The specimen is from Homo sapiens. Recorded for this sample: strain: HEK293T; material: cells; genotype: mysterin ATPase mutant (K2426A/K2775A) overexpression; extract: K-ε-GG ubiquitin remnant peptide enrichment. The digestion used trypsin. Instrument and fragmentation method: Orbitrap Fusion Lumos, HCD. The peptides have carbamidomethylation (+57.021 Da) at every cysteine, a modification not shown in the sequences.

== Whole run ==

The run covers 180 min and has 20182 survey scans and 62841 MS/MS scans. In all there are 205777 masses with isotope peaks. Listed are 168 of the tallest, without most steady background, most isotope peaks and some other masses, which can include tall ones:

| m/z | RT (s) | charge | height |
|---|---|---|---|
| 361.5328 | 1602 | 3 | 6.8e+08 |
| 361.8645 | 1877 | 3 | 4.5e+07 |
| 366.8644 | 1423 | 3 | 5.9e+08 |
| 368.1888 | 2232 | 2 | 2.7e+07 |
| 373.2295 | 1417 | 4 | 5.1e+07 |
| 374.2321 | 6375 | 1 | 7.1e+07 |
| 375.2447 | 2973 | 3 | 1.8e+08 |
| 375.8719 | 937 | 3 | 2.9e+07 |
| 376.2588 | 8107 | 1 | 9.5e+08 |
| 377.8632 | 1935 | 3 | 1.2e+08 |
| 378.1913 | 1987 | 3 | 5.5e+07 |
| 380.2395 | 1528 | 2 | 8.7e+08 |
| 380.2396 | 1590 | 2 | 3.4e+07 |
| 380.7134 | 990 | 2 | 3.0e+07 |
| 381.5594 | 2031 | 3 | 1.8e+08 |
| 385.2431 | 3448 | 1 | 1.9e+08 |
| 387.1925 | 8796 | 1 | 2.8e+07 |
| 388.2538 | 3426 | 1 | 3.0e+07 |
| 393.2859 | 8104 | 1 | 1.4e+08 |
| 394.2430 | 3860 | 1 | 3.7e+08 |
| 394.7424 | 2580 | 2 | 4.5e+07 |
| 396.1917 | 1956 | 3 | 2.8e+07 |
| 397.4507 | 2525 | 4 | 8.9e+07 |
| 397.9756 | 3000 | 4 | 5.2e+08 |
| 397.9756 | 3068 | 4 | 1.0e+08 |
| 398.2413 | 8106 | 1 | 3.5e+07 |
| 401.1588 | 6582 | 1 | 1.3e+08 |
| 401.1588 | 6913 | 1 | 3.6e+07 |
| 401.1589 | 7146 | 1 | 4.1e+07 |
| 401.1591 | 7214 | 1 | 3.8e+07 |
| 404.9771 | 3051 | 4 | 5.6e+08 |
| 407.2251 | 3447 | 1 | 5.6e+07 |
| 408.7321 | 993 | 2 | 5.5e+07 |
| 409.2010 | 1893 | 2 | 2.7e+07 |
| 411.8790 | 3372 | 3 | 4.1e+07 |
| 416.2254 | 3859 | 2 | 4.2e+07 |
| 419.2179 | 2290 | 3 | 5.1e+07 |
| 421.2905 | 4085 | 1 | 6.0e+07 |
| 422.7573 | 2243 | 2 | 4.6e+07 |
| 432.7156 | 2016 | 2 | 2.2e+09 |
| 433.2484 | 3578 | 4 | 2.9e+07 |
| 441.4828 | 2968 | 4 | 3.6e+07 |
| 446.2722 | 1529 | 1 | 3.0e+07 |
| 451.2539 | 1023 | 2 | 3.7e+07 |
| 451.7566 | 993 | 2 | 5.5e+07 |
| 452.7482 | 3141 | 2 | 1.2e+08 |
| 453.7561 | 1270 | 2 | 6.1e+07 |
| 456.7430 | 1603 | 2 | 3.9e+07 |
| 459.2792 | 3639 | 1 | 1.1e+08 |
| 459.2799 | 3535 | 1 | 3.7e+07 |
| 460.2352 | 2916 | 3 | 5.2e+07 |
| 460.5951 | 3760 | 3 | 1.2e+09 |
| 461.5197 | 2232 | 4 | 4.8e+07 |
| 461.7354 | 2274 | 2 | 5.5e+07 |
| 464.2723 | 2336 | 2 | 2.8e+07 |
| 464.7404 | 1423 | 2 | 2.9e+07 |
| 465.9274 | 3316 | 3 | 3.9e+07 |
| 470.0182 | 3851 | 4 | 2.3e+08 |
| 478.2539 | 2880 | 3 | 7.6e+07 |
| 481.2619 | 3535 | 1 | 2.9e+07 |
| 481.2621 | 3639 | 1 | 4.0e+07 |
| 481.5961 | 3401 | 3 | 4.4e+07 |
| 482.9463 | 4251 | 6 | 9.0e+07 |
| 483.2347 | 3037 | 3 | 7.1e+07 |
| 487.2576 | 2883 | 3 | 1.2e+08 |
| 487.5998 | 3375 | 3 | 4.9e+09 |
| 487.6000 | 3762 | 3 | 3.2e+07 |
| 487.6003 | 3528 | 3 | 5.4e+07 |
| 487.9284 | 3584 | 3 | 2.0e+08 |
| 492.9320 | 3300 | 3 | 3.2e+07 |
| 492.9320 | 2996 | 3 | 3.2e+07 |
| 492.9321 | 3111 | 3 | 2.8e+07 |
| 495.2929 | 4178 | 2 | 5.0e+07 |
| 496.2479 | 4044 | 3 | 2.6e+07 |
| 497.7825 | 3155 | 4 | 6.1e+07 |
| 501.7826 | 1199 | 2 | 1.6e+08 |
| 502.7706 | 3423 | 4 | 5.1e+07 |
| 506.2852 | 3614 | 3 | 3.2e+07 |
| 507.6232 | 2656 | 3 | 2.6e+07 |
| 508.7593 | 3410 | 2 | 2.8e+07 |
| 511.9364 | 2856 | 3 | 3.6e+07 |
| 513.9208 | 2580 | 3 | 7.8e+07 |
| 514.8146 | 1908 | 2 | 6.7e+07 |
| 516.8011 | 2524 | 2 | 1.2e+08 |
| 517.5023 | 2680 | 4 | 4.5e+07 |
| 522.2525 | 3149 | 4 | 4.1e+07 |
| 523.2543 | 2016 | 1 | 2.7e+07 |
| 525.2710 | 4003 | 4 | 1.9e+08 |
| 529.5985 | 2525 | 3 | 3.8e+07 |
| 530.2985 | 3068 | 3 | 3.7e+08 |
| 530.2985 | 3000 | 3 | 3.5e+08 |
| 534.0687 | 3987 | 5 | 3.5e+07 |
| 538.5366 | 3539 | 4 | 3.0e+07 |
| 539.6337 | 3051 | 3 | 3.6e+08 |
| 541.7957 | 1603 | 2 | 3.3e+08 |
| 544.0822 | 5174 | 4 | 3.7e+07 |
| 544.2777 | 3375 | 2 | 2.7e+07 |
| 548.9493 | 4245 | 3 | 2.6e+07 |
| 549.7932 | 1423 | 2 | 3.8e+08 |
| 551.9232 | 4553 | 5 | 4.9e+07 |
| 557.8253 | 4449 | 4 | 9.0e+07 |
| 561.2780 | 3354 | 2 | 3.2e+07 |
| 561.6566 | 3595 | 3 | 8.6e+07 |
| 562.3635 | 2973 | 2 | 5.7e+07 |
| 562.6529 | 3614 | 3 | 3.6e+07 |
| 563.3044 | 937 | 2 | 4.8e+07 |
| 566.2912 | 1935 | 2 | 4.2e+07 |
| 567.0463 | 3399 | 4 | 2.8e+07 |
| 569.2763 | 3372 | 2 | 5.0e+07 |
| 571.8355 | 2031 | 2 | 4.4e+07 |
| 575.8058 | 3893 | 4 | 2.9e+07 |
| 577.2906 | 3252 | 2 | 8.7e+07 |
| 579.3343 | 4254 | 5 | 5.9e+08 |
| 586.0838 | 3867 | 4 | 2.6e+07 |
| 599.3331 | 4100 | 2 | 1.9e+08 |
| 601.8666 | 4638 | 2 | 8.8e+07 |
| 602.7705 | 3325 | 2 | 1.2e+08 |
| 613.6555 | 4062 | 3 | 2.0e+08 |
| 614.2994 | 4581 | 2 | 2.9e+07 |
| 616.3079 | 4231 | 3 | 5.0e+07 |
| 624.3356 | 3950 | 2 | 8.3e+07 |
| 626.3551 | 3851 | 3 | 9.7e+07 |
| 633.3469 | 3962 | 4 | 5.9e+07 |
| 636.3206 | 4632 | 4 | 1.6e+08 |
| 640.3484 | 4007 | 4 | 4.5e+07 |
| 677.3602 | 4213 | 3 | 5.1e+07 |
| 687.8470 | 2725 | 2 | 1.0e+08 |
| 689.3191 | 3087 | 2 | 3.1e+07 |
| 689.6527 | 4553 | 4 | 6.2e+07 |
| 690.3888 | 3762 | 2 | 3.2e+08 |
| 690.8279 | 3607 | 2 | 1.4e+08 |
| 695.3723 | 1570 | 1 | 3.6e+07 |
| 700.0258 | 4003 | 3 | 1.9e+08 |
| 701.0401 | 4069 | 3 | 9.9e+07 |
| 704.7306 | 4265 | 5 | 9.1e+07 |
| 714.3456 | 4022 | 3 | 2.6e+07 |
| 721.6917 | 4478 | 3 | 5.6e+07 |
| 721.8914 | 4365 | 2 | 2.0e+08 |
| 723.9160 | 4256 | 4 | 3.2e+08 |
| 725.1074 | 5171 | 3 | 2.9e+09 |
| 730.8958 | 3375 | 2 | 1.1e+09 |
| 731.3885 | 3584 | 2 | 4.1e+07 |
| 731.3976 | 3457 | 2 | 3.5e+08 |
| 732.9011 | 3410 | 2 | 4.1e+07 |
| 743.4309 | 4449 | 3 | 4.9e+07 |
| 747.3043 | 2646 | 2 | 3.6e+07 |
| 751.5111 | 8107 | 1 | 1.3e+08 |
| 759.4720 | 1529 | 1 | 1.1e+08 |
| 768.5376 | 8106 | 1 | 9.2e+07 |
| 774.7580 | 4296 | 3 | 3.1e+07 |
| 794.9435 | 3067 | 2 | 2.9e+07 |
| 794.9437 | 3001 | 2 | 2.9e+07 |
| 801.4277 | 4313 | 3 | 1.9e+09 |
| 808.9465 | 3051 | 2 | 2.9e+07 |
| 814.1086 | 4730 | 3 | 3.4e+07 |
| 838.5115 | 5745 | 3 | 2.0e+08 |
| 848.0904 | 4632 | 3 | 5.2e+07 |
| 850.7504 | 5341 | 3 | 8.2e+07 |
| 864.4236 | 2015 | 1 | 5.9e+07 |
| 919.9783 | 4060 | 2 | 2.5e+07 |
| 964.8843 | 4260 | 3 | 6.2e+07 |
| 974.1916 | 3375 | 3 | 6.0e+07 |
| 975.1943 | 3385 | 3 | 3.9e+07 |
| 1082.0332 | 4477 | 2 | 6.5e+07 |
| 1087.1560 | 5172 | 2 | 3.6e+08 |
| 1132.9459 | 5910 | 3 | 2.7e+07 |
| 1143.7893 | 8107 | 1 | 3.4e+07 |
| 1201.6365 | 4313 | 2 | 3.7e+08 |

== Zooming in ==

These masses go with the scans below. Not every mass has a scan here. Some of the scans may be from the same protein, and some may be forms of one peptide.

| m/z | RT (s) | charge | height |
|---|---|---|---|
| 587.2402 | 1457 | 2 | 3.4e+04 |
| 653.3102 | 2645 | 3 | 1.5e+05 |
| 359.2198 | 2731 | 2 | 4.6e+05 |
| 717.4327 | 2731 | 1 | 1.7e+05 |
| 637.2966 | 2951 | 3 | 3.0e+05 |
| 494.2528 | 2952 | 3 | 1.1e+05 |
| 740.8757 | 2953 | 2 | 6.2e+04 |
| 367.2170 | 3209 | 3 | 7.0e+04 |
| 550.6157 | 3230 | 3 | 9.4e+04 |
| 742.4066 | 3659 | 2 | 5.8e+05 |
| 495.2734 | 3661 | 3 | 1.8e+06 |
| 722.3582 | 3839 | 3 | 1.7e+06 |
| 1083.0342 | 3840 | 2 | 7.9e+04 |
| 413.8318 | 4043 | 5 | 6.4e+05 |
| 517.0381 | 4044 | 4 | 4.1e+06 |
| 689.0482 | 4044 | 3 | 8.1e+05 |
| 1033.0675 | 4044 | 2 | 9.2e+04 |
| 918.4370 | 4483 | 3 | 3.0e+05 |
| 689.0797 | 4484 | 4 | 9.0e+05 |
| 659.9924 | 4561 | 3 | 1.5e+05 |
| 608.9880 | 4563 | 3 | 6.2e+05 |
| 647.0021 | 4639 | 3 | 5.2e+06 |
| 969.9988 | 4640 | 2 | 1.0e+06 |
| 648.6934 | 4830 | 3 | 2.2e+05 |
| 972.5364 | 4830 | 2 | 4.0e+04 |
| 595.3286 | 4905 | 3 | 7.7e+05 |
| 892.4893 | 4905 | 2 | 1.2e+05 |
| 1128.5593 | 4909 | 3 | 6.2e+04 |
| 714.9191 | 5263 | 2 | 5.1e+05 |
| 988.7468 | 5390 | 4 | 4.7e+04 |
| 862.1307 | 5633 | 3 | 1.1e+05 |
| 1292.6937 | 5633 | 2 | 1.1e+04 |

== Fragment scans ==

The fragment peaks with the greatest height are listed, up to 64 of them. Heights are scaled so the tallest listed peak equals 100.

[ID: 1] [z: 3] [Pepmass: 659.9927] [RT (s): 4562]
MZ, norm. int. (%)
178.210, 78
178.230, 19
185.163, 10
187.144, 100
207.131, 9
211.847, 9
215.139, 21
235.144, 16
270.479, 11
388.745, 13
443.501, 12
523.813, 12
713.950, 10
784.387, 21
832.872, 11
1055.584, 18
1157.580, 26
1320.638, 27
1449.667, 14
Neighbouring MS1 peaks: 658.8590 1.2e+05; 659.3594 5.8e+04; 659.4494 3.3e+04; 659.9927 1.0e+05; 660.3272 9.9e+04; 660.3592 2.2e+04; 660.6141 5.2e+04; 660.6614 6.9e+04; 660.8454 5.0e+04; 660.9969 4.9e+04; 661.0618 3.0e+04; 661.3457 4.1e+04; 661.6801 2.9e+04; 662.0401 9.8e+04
Assigned peaks: 187.144 = a2, 215.139 = b2, 784.387 = y6, 832.872 = y12²⁺, 1157.580 = y8, 1320.638 = y9, 1449.667 = y10
Interpretation: TIVTNEYMK[GG]DDFFIK - fairly high, 90%
Protein: Phosphatidylinositol transfer protein beta isoform (PITPNB, P48739)

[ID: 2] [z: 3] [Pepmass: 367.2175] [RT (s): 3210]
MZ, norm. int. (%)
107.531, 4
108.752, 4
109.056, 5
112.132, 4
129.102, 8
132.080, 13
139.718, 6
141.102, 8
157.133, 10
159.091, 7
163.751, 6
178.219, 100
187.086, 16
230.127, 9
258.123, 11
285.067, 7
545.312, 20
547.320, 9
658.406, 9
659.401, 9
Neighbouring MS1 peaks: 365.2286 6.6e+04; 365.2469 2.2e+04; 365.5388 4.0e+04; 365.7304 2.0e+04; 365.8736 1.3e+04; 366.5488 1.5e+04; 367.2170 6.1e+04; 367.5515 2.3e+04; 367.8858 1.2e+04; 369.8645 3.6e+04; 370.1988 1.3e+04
Assigned peaks: 159.091 = imm(W), 230.127 = a2, 258.123 = b2, 545.312 = y3, 658.406 = y4
Interpretation: AWALLQK[GG]R - fairly high, 90%
Protein: Bifunctional coenzyme A synthase (COASY, Q13057)

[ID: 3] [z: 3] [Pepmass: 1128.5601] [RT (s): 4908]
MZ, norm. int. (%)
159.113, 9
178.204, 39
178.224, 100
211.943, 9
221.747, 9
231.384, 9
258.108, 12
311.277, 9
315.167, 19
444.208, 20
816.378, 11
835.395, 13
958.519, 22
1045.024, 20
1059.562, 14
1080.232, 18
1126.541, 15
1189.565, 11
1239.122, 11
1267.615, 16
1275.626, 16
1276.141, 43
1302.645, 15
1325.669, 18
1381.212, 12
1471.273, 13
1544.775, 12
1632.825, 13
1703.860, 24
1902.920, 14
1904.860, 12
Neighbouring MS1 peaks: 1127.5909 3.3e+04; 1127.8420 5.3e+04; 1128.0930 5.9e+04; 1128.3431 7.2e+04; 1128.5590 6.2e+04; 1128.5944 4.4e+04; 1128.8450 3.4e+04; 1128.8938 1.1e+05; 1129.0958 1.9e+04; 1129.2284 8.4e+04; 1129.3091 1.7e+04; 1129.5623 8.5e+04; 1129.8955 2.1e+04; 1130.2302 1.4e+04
Assigned peaks: 159.113 = a2, 315.167 = b3, 444.208 = b4, 816.378 = b7-H2O, 958.519 = y10, 1045.024 = y20²⁺, 1059.562 = y11, 1126.541 = y21²⁺, 1275.626 = y24²⁺, 1302.645 = y13, 1544.775 = y14, 1902.920 = y18
Interpretation: SVQEYQVGQLYSVAEASK[GG]NETGGGEGIEVLK - fairly high, 90%
Protein: Phosphatidylinositol transfer protein beta isoform (PITPNB, P48739)

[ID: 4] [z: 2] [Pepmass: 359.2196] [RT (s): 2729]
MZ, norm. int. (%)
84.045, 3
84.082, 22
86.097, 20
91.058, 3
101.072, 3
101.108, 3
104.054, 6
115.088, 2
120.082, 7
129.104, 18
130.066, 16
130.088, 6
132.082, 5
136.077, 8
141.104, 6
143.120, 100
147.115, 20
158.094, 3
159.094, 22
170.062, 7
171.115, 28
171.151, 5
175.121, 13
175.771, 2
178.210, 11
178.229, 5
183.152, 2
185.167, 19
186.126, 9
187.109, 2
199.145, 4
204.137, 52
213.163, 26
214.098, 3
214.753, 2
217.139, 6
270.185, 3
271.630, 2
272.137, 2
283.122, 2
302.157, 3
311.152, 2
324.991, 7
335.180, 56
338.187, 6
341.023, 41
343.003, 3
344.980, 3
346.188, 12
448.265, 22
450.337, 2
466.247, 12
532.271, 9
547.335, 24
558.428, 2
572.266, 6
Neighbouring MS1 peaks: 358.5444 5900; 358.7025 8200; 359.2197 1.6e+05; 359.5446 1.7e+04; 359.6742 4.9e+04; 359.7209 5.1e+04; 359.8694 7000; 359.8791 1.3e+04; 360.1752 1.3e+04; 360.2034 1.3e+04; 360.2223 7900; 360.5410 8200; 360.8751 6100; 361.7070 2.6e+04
Assigned peaks: 84.082 = imm(K-NH3), 86.097 = imm(L/I), 101.108 = imm(K), 104.054 = imm(M), 129.104 = y1-H2O, 130.088 = y1-NH3, 143.120 = a2, 147.115 = y1, 171.115 = b2, 171.151 = int(VV-CO), 185.167 = int(VL-CO), 186.126 = y2-H2O, 187.109 = y2-NH3, 199.145 = int(VV), 204.137 = y2, 213.163 = int(VL), 270.185 = b3, 302.157 = int(LMG), 335.180 = y3, 448.265 = y4, 547.335 = y5
Interpretation: AVVLMGK - fairly high, 95%
Protein: Large ribosomal subunit protein uL10 (RPLP0, P05388)

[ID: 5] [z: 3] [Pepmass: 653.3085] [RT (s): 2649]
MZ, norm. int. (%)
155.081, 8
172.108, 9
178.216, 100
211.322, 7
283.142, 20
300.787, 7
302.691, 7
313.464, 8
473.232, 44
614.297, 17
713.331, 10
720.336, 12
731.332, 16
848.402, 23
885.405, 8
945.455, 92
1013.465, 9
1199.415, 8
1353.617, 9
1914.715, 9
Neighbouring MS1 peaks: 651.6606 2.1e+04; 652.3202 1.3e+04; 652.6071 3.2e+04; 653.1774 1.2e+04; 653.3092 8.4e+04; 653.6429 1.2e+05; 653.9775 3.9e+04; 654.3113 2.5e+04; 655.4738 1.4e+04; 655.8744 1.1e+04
Assigned peaks: 155.081 = int(PG), 283.142 = int(PGQ), 473.232 = y9²⁺, 614.297 = y12²⁺, 720.336 = y6, 731.332 = b6, 848.402 = y8, 885.405 = b8, 945.455 = y9, 1013.465 = b9
Interpretation: DSK[GG]SQAPGQPGASQWGSR - fairly high, 90%
Protein: DAZ-associated protein 1 (DAZAP1, Q96EP5)

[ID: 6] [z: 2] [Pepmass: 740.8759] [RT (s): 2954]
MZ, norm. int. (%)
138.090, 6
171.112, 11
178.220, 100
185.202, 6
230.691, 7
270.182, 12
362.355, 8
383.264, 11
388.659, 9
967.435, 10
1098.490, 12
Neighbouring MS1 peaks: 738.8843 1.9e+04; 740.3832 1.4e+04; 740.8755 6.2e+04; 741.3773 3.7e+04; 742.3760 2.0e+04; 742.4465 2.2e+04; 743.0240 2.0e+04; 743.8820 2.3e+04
Assigned peaks: 171.112 = b2, 270.182 = b3, 383.264 = b4, 967.435 = y7, 1098.490 = y8
Interpretation: AVVLMGK[GG]NTM[Oxidation]MR - low, 45% / AVVLMGK[GG]NTMM[Oxidation]R - low, 40%
The doubt is over which residue is modified.
Protein: Large ribosomal subunit protein uL10 (RPLP0, P05388)

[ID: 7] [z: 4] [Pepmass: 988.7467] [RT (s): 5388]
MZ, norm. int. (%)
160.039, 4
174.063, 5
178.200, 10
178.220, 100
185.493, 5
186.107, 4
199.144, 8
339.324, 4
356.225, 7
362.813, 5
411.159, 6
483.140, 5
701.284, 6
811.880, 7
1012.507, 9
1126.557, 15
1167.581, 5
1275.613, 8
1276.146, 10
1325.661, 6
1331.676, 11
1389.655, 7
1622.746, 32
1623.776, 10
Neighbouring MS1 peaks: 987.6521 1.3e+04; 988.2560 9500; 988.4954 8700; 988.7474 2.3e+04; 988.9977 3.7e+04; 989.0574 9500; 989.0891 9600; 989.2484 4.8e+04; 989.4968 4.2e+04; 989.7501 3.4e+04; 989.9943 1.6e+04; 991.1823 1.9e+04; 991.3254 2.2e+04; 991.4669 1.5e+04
Assigned peaks: 199.144 = b2, 1012.507 = b9, 1126.557 = y21²⁺, 1275.613 = y24²⁺, 1325.661 = b23²⁺
Interpretation: VVLPCSVQEYQVGQLYSVAEASK[GG]NETGGGEGIEVLK - low, 40% / VVLPCSVQEYQVGQLYSVAEASKNETGGGEGIEVLK[GG] - very low, 15%
The doubt is over which residue is modified.
Protein: Phosphatidylinositol transfer protein beta isoform (PITPNB, P48739), if the peptide is right

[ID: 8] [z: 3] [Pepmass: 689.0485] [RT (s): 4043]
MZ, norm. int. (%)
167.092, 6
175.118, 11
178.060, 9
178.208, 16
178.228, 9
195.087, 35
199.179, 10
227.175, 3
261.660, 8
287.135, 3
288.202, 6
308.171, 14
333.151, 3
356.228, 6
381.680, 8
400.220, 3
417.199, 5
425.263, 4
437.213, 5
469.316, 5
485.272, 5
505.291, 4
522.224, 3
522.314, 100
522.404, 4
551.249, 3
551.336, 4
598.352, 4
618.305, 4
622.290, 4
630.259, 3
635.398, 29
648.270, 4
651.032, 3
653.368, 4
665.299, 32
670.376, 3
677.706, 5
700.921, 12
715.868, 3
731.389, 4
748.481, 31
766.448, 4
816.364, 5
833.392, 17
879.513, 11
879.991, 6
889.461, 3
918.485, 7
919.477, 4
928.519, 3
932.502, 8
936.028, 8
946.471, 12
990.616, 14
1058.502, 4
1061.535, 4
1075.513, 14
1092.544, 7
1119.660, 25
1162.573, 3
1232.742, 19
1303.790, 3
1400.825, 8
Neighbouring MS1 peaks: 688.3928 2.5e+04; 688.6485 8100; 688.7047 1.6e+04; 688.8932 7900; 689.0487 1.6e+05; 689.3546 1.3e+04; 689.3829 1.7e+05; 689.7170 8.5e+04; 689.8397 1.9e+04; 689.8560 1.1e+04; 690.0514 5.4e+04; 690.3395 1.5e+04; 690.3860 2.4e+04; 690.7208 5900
Assigned peaks: 167.092 = a2, 175.118 = y1, 195.087 = b2, 199.179 = int(LL-CO), 227.175 = int(LL), 261.660 = y4²⁺, 288.202 = y2, 308.171 = b3, 333.151 = b6²⁺, 356.228 = int(K[GG]L), 381.680 = b7²⁺, 417.199 = b8²⁺, 425.263 = y3, 437.213 = b4, 469.316 = int(K[GG]LL), 485.272 = int(LEK[GG]), 505.291 = y4-NH3, 522.314 = y4, 551.249 = b5, 598.352 = int(LEK[GG]L), 635.398 = y5, 648.270 = b6-NH3, 665.299 = b6, 700.921 = y11²⁺, 715.868 = b12²⁺, 748.481 = y6, 766.448 = int(PALEK[GG]L), 816.364 = b8-NH3, 833.392 = b8, 889.461 = b15²⁺, 936.028 = y15²⁺, 946.471 = b9, 990.616 = y7, 1075.513 = b10, 1119.660 = y8, 1232.742 = y9, 1303.790 = y10, 1400.825 = y11
Interpretation: GHLENNPALEK[GG]LLPHIR - high, 99%
Protein: Large ribosomal subunit protein uL10 (RPLP0, P05388)

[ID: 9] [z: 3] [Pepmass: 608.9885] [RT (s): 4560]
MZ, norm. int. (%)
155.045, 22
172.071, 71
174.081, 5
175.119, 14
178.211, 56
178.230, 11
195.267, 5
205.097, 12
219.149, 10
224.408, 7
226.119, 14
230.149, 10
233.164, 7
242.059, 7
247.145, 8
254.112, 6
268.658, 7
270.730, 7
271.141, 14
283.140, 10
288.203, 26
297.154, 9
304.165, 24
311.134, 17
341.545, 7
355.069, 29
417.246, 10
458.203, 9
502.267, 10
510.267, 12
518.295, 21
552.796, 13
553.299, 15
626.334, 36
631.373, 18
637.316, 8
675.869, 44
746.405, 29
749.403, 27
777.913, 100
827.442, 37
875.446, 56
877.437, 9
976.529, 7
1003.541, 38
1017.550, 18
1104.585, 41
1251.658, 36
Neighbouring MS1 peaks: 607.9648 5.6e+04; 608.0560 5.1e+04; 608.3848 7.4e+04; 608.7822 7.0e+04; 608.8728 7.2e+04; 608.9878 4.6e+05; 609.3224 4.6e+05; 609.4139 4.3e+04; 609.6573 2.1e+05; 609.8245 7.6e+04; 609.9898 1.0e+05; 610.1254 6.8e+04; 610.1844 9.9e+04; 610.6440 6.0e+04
Assigned peaks: 155.045 = b2-NH3, 172.071 = b2, 175.119 = y1, 205.097 = int(GF), 219.149 = int(FV-CO), 230.149 = int(TK), 247.145 = int(FV), 254.112 = b3-NH3, 271.141 = b3, 288.203 = y2, 304.165 = int(VGF), 311.134 = b4-NH3, 417.246 = y3, 458.203 = b5-NH3, 502.267 = y8²⁺, 518.295 = y4, 552.796 = y9²⁺, 553.299 = y9²⁺+i, 626.334 = y10²⁺, 631.373 = y5, 675.869 = y11²⁺, 746.405 = y6, 749.403 = y12²⁺, 777.913 = y13²⁺, 827.442 = y14²⁺, 875.446 = y7, 1003.541 = y8, 1104.585 = y9, 1251.658 = y10
Interpretation: GNVGFVFTKEDLTEIR - high, 99%
Protein: Large ribosomal subunit protein uL10 (RPLP0, P05388) (or a close relative)

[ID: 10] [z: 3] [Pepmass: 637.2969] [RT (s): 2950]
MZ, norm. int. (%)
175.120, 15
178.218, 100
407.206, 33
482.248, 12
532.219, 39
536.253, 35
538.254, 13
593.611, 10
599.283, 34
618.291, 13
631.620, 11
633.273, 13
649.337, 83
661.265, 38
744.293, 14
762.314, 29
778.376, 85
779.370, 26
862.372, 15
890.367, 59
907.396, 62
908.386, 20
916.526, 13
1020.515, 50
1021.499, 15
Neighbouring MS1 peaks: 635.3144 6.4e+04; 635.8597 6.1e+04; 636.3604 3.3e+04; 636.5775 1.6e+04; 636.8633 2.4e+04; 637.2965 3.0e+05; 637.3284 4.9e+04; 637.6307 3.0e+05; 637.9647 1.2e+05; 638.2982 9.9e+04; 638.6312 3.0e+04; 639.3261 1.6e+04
Assigned peaks: 175.120 = y1, 407.206 = y3, 532.219 = b4, 536.253 = y4, 631.620 = prec-NH3³⁺, 649.337 = y5, 661.265 = b5, 744.293 = b6-H2O, 762.314 = b6, 778.376 = y6, 862.372 = a7, 890.367 = b7, 1020.515 = y7
Interpretation: RMEDETQK[GG]ELETMR - high, 99%
Protein: Phosphatidylinositol transfer protein beta isoform (PITPNB, P48739)

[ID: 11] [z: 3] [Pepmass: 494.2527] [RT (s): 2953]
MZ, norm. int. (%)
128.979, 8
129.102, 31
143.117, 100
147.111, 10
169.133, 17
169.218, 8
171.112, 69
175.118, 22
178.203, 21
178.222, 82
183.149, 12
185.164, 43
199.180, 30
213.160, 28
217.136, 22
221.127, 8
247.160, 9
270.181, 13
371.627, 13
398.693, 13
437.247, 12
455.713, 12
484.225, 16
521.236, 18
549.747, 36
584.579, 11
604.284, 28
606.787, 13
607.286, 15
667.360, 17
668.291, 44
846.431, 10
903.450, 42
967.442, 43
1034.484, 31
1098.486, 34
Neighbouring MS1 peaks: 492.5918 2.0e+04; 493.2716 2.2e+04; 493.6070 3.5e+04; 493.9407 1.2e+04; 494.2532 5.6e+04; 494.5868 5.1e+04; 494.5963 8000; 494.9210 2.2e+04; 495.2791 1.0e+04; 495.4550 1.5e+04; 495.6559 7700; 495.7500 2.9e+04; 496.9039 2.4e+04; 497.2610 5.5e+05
Against scan 4, the neutral mass is about 763.31 Da heavier. The peaks in common include scan 4's b2 and b3. Moved by the same mass: that scan's y2 to 967.442 (y7 here), y3 to 1098.486 (y8 here).
Assigned peaks: 143.117 = a2, 171.112 = b2, 175.118 = y1, 185.164 = int(VL-CO), 213.160 = int(VL), 270.181 = b3, 455.713 = y6²⁺, 484.225 = y7²⁺, 549.747 = y8²⁺, 604.284 = y5-CH4SO, 903.450 = y7-CH4SO, 967.442 = y7, 1034.484 = y8-CH4SO, 1098.486 = y8
Interpretation: AVVLMGK[GG]NTM[Oxidation]MR - low, 55% / AVVLMGK[GG]NTMM[Oxidation]R - low, 40%
The doubt is over which residue is modified.
Protein: Large ribosomal subunit protein uL10 (RPLP0, P05388)

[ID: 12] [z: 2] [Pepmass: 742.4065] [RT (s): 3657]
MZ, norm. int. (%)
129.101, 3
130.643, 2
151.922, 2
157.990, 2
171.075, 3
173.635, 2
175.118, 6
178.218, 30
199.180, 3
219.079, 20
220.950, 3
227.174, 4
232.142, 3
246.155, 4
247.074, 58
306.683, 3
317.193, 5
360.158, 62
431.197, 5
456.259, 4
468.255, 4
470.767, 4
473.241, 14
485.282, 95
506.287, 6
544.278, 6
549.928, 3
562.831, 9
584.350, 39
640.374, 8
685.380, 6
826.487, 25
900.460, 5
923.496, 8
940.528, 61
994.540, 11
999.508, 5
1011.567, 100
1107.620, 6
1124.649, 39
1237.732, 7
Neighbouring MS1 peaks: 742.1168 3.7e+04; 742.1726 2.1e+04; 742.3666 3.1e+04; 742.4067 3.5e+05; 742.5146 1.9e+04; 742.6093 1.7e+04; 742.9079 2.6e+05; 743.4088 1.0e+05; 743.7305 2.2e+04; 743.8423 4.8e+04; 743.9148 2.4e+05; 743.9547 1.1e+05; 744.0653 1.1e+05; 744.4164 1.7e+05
Assigned peaks: 175.118 = y1, 199.180 = int(LL-CO), 219.079 = a2, 227.174 = int(LL), 246.155 = y2, 247.074 = b2, 317.193 = y3, 360.158 = b3, 468.255 = y5-NH3, 470.767 = y8²⁺, 473.241 = b4, 485.282 = y5, 506.287 = y9²⁺, 544.278 = b5, 562.831 = y10²⁺, 584.350 = y6, 826.487 = y7, 900.460 = b7, 923.496 = y8-NH3, 940.528 = y8, 994.540 = y9-NH3, 1011.567 = y9, 1107.620 = y10-NH3, 1124.649 = y10, 1237.732 = y11
Interpretation: DMLLANK[GG]VPAAAR - high, 99%
Protein: Large ribosomal subunit protein uL10 (RPLP0, P05388) (or a close relative)

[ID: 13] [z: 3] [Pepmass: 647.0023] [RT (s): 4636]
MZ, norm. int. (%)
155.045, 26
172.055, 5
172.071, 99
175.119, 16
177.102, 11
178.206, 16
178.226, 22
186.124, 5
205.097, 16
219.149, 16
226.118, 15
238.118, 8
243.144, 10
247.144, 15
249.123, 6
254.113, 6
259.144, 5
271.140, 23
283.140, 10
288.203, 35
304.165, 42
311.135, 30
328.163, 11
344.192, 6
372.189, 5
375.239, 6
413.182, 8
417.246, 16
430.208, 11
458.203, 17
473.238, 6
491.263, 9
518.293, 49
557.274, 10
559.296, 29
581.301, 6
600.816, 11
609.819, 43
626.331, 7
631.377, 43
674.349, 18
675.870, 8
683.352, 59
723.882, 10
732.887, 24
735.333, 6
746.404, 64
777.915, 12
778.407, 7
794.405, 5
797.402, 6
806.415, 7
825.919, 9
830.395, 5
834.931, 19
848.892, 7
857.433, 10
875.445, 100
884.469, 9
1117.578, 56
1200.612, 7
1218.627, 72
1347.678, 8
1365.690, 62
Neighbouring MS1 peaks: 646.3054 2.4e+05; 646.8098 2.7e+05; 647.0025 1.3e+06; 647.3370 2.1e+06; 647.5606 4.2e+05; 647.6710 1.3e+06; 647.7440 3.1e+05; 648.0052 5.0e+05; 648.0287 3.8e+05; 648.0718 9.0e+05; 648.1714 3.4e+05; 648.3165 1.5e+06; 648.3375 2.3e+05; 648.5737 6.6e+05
Compared with scan 9, the neutral mass is about 114.04 Da heavier. Recurring here: that scan's b3, y1, y2, y3, y4, y5, y6 and y7. Shifted by that mass, divided by the ion's charge: scan 9's y8 to 1117.578, y8²⁺ to 559.296, y9 to 1218.627, y9²⁺ to 609.819, y10 to 1365.690.
Assigned peaks: 155.045 = b2-NH3, 172.071 = b2, 175.119 = y1, 177.102 = int(GF-CO), 205.097 = int(GF), 219.149 = int(FV-CO), 243.144 = a3, 247.144 = int(FV), 249.123 = int(FT), 254.113 = b3-NH3, 271.140 = b3, 288.203 = y2, 304.165 = int(VGF), 311.135 = b4-NH3, 328.163 = b4, 344.192 = int(TK[GG]), 372.189 = int(K[GG]E), 417.246 = y3, 458.203 = b5-NH3, 473.238 = int(TK[GG]E), 491.263 = int(FTK[GG]), 518.293 = y4, 557.274 = b6-NH3, 559.296 = y8²⁺, 600.816 = y9-H2O²⁺, 609.819 = y9²⁺, 631.377 = y5, 674.349 = y10-H2O²⁺, 683.352 = y10²⁺, 723.882 = y11-H2O²⁺, 732.887 = y11²⁺, 746.404 = y6, 806.415 = y12²⁺, 825.919 = y13-H2O²⁺, 834.931 = y13²⁺, 857.433 = y7-H2O, 875.445 = y7, 884.469 = y14²⁺, 1117.578 = y8, 1200.612 = y9-H2O, 1218.627 = y9, 1347.678 = y10-H2O, 1365.690 = y10
Interpretation: GNVGFVFTK[GG]EDLTEIR - high, 99%
Protein: Large ribosomal subunit protein uL10 (RPLP0, P05388) (or a close relative)

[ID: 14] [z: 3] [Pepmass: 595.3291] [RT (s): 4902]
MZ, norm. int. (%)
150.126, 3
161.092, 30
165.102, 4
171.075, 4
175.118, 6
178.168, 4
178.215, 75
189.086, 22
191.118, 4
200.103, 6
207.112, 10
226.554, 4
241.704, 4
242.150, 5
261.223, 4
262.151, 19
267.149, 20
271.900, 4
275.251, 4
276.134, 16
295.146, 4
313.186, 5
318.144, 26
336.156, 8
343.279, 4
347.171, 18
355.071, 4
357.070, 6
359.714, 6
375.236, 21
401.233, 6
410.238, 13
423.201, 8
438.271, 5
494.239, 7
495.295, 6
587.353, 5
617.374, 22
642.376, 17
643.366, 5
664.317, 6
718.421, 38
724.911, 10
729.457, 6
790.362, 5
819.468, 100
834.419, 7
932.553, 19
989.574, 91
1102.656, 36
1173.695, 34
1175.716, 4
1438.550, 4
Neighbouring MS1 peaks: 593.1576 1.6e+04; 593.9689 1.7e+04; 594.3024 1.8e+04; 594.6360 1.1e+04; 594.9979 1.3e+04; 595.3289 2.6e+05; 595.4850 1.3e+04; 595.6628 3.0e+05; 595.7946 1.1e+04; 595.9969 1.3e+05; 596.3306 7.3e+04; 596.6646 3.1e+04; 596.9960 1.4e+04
Assigned peaks: 161.092 = a2, 171.075 = b2-H2O, 175.118 = y1, 189.086 = b2, 200.103 = int(QA), 242.150 = int(ALG), 262.151 = y2, 267.149 = int(FF-CO), 276.134 = int(FQ), 295.146 = int(FF), 313.186 = int(QAL), 318.144 = b3-H2O, 336.156 = b3, 347.171 = int(FQA), 359.714 = y5²⁺, 375.236 = y3, 401.233 = y6-H2O²⁺, 410.238 = y6²⁺, 423.201 = int(FFQ), 494.239 = int(FFQA), 495.295 = y8²⁺, 587.353 = y10²⁺, 617.374 = y4, 642.376 = y11-H2O²⁺, 718.421 = y5, 724.911 = y12²⁺, 819.468 = y6, 834.419 = b8-H2O, 932.553 = y7, 989.574 = y8, 1102.656 = y9, 1173.695 = y10
Interpretation: TSFFQALGITTK[GG]ISR - high, 99%
Protein: Large ribosomal subunit protein uL10 (RPLP0, P05388) (or a close relative)

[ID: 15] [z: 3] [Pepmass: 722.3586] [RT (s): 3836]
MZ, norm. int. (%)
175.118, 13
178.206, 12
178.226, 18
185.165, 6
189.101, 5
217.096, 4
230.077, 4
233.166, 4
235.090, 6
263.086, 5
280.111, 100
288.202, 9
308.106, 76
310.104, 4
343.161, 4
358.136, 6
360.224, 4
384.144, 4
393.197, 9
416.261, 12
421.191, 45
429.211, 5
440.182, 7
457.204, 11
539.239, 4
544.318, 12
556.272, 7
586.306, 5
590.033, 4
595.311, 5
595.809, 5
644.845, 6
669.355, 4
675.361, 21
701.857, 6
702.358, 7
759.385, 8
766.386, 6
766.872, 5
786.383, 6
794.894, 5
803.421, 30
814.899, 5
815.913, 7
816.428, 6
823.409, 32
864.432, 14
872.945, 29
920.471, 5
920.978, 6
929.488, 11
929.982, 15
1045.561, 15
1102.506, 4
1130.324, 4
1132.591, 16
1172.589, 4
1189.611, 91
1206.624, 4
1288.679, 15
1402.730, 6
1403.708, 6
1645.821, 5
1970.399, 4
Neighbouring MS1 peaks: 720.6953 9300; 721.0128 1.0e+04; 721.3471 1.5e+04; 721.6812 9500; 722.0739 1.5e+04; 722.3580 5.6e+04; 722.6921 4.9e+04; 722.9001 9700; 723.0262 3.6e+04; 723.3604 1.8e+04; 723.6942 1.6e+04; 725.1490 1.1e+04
Assigned peaks: 175.118 = y1, 230.077 = int(DN), 280.111 = a2, 288.202 = y2, 308.106 = b2, 343.161 = int(VGAD), 358.136 = int(GADN), 393.197 = a3, 416.261 = y3, 421.191 = b3, 544.318 = y4, 586.306 = y9-H2O²⁺, 595.311 = y9²⁺, 595.809 = y9²⁺+i, 644.845 = y10²⁺, 675.361 = y5, 701.857 = y11²⁺, 702.358 = y11²⁺+i, 759.385 = y12²⁺, 786.383 = y6-NH3, 794.894 = y13²⁺, 803.421 = y6, 814.899 = y14-NH3²⁺, 823.409 = y14²⁺, 864.432 = y15-NH3²⁺, 872.945 = y15²⁺, 920.471 = y16-H2O²⁺, 920.978 = y16-NH3²⁺, 929.488 = y16²⁺, 929.982 = y16²⁺+i, 1045.561 = y7, 1102.506 = b11-H2O, 1132.591 = y8, 1172.589 = y9-NH3, 1189.611 = y9, 1288.679 = y10, 1402.730 = y11, 1645.821 = y14
Interpretation: CFIVGADNVGSK[GG]QMQQIR - high, 99%
Protein: Large ribosomal subunit protein uL10 (RPLP0, P05388) (or a close relative)

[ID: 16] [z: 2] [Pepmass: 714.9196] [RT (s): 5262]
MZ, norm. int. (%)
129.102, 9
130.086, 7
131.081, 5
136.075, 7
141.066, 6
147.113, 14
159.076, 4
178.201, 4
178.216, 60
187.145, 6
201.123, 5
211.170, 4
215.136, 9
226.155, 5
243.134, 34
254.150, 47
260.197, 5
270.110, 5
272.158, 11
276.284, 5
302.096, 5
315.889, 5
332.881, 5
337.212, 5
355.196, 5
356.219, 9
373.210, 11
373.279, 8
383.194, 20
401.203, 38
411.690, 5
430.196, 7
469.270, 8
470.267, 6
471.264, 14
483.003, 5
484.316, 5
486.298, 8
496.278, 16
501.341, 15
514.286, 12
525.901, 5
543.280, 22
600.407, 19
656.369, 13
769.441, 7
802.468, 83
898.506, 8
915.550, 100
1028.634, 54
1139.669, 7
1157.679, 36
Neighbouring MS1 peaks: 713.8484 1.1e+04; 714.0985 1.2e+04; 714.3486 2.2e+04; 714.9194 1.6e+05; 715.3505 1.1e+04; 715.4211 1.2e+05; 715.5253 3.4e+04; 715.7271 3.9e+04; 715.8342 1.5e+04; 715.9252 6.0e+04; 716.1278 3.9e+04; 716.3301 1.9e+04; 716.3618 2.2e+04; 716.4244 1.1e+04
Assigned peaks: 129.102 = y1-H2O, 130.086 = y1-NH3, 131.081 = a2, 141.066 = b2-H2O, 147.113 = y1, 159.076 = b2, 201.123 = int(LS), 243.134 = int(IE), 254.150 = b3-H2O, 260.197 = y2, 272.158 = b3, 356.219 = int(IEI), 373.210 = a4, 373.279 = y3, 383.194 = b4-H2O, 401.203 = b4, 430.196 = int(SDVQ), 484.316 = y4-NH3, 496.278 = b5-H2O, 501.341 = y4, 514.286 = b5, 600.407 = y5, 802.468 = y7, 915.550 = y8, 1028.634 = y9, 1139.669 = y10-H2O, 1157.679 = y10
Interpretation: GTIEILSDVQLIK - high, 99%
Protein: Large ribosomal subunit protein uL10 (RPLP0, P05388) (or a close relative)

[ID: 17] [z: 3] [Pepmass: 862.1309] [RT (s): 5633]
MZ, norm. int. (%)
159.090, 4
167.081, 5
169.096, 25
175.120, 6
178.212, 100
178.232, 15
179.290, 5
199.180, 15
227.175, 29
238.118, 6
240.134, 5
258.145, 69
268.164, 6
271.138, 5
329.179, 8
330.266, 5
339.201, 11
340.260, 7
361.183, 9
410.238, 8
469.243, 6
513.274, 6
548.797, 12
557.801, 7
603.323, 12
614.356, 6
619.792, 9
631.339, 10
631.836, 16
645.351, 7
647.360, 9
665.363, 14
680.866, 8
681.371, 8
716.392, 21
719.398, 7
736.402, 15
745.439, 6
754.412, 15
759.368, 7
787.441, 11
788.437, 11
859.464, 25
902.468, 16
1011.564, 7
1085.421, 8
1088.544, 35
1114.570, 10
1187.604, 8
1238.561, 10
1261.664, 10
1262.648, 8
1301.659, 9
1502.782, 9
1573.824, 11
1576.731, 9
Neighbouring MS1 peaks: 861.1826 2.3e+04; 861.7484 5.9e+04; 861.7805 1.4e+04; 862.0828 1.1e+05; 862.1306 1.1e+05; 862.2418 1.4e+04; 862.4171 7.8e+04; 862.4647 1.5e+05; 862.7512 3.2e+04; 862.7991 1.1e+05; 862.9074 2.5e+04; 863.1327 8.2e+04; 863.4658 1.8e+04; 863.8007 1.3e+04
Assigned peaks: 240.134 = y3-H2O, 258.145 = y3, 268.164 = int(APV), 329.179 = y4, 339.201 = int(AAPV), 410.238 = int(PVAAA), 513.274 = b9-H2O²⁺, 548.797 = b10-H2O²⁺, 557.801 = b10²⁺, 631.339 = b11²⁺, 631.836 = b11²⁺+i, 680.866 = b12²⁺, 681.371 = b12²⁺+i, 716.392 = b13²⁺, 859.464 = b7, 1011.564 = y12, 1114.570 = b10, 1261.664 = b11, 1502.782 = b14, 1573.824 = b15
Interpretation: VK[GG]AFLADPSAFVAAAPVAAATTAAPAA - fairly high, 90%
Protein: Large ribosomal subunit protein uL10 (RPLP0, P05388)

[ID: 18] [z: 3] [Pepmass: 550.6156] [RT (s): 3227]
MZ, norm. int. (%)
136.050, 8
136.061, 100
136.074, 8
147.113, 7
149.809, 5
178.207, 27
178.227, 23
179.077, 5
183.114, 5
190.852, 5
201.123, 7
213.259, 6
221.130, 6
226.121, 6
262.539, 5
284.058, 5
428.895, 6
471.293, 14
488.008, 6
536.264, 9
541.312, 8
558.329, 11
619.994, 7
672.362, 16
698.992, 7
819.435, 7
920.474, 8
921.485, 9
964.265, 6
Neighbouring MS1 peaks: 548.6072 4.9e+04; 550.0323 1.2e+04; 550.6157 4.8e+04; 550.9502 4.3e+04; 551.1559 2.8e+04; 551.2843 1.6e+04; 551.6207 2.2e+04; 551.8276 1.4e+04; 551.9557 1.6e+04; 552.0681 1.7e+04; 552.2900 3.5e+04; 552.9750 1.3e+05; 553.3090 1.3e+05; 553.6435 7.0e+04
Assigned peaks: 147.113 = y1, 471.293 = y4, 558.329 = y5, 672.362 = y6, 819.435 = y7, 920.474 = y8, 921.485 = y8+i
Interpretation: INEMK[GG]TFNSPNLK - high, 99%
Protein: Roundabout homolog 1 (ROBO1, Q9Y6N7)

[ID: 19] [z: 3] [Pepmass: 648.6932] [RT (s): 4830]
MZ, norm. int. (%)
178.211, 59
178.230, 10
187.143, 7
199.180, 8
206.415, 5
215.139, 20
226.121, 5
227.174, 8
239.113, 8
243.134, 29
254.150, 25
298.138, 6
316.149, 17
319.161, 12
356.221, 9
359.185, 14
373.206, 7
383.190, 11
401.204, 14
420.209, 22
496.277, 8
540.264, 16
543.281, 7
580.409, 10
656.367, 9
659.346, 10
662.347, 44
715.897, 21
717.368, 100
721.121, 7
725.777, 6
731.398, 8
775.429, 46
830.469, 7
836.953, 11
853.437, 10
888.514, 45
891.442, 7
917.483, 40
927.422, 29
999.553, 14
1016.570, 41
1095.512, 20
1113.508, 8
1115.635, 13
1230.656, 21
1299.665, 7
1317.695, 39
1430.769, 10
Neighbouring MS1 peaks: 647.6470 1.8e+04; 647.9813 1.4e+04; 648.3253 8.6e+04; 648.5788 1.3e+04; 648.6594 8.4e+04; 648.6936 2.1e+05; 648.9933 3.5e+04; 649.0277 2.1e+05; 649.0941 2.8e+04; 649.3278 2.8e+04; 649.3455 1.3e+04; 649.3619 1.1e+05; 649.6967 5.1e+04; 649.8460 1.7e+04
Against scan 16, this peptide measures about 515.23 Da heavier. Recurring here: scan 16's b4. Moved by the same mass: that scan's y1 to 662.347 (y5 here), y2 to 775.429 (y6 here), y3 to 888.514 (y7 here), y4 to 1016.570 (y8 here), y5 to 1115.635 (y9 here).
Assigned peaks: 187.143 = int(TI-CO), 199.180 = int(IL-CO), 215.139 = int(TI), 227.174 = int(IL), 243.134 = int(IE), 254.150 = b3-H2O, 298.138 = int(LSD-H2O), 316.149 = int(LSD), 319.161 = y3, 373.206 = a4, 383.190 = b4-H2O, 401.204 = b4, 420.209 = y4, 496.277 = b5-H2O, 659.346 = y11²⁺, 662.347 = y5, 715.897 = y12²⁺, 775.429 = y6, 836.953 = y14²⁺, 888.514 = y7, 999.553 = y8-NH3, 1016.570 = y8, 1115.635 = y9, 1230.656 = y10, 1299.665 = y11-H2O, 1317.695 = y11, 1430.769 = y12
Interpretation: GTIEILSDVQLIK[GG]TGDK - high, 99%
Protein: Large ribosomal subunit protein uL10 (RPLP0, P05388) (or a close relative)

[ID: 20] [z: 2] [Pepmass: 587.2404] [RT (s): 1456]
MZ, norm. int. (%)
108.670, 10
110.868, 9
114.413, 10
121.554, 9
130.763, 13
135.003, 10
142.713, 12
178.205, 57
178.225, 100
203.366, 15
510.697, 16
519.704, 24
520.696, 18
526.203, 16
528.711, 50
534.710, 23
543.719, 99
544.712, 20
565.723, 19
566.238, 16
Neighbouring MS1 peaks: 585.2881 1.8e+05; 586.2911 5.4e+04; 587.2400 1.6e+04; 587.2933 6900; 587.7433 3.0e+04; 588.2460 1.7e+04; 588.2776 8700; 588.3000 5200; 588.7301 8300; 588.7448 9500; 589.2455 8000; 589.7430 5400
Assigned peaks: none made
Interpretation: unidentified

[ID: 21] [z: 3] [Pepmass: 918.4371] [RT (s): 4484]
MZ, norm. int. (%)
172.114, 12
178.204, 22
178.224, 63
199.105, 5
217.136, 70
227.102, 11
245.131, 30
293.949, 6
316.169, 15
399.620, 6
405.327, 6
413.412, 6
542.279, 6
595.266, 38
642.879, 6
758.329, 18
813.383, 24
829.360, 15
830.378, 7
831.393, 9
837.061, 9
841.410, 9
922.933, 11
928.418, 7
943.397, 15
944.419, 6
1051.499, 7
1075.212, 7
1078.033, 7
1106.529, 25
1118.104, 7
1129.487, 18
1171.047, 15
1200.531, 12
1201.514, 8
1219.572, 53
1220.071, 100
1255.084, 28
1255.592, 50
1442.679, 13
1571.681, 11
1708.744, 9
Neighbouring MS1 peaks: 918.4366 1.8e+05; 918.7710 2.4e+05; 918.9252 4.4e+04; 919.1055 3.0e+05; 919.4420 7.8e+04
Assigned peaks: 217.136 = a2, 227.102 = int(PE), 245.131 = b2, 316.169 = b3, 595.266 = y4, 758.329 = y5, 813.383 = y19³⁺, 829.360 = y6, 837.061 = y20³⁺, 928.418 = y13²⁺, 943.397 = y7, 1078.033 = y16²⁺, 1106.529 = y17²⁺, 1129.487 = y8, 1171.047 = y18²⁺, 1200.531 = y9, 1219.572 = y19²⁺, 1220.071 = y19²⁺+i, 1255.084 = y20²⁺, 1255.592 = y20²⁺+i, 1442.679 = y10, 1571.681 = y11, 1708.744 = y12
Interpretation: MIAPEGSLVFHEK[GG]AWNAYPYCR - high, 99%
Protein: Phosphatidylinositol transfer protein beta isoform (PITPNB, P48739)

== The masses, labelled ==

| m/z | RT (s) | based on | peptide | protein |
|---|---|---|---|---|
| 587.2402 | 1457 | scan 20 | no label | - |
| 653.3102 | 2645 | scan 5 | DSK[GG]SQAPGQPGASQWGSR | DAZAP1 |
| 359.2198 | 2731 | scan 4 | AVVLMGK | RPLP0 |
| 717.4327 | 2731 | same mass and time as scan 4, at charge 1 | AVVLMGK | RPLP0 |
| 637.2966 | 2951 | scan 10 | RMEDETQK[GG]ELETMR | PITPNB |
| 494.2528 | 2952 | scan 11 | AVVLMGK[GG]NTM[Oxidation]MR (site uncertain) | RPLP0 |
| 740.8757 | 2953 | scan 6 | AVVLMGK[GG]NTM[Oxidation]MR (site uncertain) | RPLP0 |
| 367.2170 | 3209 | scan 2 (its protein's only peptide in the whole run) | AWALLQK[GG]R | COASY (rests on one peptide) |
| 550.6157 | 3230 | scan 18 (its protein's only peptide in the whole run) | INEMK[GG]TFNSPNLK | ROBO1 (rests on one peptide) |
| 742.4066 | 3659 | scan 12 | DMLLANK[GG]VPAAAR | RPLP0 (or a close relative) |
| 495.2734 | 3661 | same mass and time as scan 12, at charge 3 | DMLLANK[GG]VPAAAR | RPLP0 (or a close relative) |
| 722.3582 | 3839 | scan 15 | CFIVGADNVGSK[GG]QMQQIR | RPLP0 (or a close relative) |
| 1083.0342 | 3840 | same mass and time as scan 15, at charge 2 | CFIVGADNVGSK[GG]QMQQIR | RPLP0 (or a close relative) |
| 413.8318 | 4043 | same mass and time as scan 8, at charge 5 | GHLENNPALEK[GG]LLPHIR | RPLP0 |
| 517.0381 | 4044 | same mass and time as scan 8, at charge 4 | GHLENNPALEK[GG]LLPHIR | RPLP0 |
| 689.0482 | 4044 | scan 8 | GHLENNPALEK[GG]LLPHIR | RPLP0 |
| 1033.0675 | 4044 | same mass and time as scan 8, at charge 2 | GHLENNPALEK[GG]LLPHIR | RPLP0 |
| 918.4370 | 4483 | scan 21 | MIAPEGSLVFHEK[GG]AWNAYPYCR | PITPNB |
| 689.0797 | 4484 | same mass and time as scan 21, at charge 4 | MIAPEGSLVFHEK[GG]AWNAYPYCR | PITPNB |
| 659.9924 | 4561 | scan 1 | TIVTNEYMK[GG]DDFFIK | PITPNB |
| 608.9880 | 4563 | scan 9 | GNVGFVFTKEDLTEIR | RPLP0 (or a close relative) |
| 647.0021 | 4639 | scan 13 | GNVGFVFTK[GG]EDLTEIR | RPLP0 (or a close relative) |
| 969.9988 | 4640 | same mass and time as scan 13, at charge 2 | GNVGFVFTK[GG]EDLTEIR | RPLP0 (or a close relative) |
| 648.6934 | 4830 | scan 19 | GTIEILSDVQLIK[GG]TGDK | RPLP0 (or a close relative) |
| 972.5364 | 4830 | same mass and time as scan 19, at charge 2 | GTIEILSDVQLIK[GG]TGDK | RPLP0 (or a close relative) |
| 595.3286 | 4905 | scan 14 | TSFFQALGITTK[GG]ISR | RPLP0 (or a close relative) |
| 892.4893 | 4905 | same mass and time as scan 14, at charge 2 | TSFFQALGITTK[GG]ISR | RPLP0 (or a close relative) |
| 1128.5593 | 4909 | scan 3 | SVQEYQVGQLYSVAEASK[GG]NETGGGEGIEVLK | PITPNB |
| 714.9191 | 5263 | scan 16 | GTIEILSDVQLIK | RPLP0 (or a close relative) |
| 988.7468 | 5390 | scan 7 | VVLPCSVQEYQVGQLYSVAEASK[GG]NETGGGEGIEVLK (only a guess) | PITPNB, if the peptide is right |
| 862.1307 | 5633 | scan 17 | VK[GG]AFLADPSAFVAAAPVAAATTAAPAA | RPLP0 |
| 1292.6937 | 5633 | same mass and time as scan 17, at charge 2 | VK[GG]AFLADPSAFVAAAPVAAATTAAPAA | RPLP0 |

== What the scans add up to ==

- Scans 1, 3, 10 and 21: 4 peptides of Phosphatidylinositol transfer protein beta isoform (PITPNB, P48739). These scans cover residues 14-44, 74-110 and 245-258 of its 271 residues. Scan 7 may belong here too.
- Scans 4, 6, 8, 9, 11, 12, 13, 14, 15, 16, 17 and 19: 10 peptides of Large ribosomal subunit protein uL10 (RPLP0, P05388). These scans cover residues 27-44, 51-62, 67-112, 135-166 and 265-291 of its 317 residues. 6 of the peptides could also come from a close relative.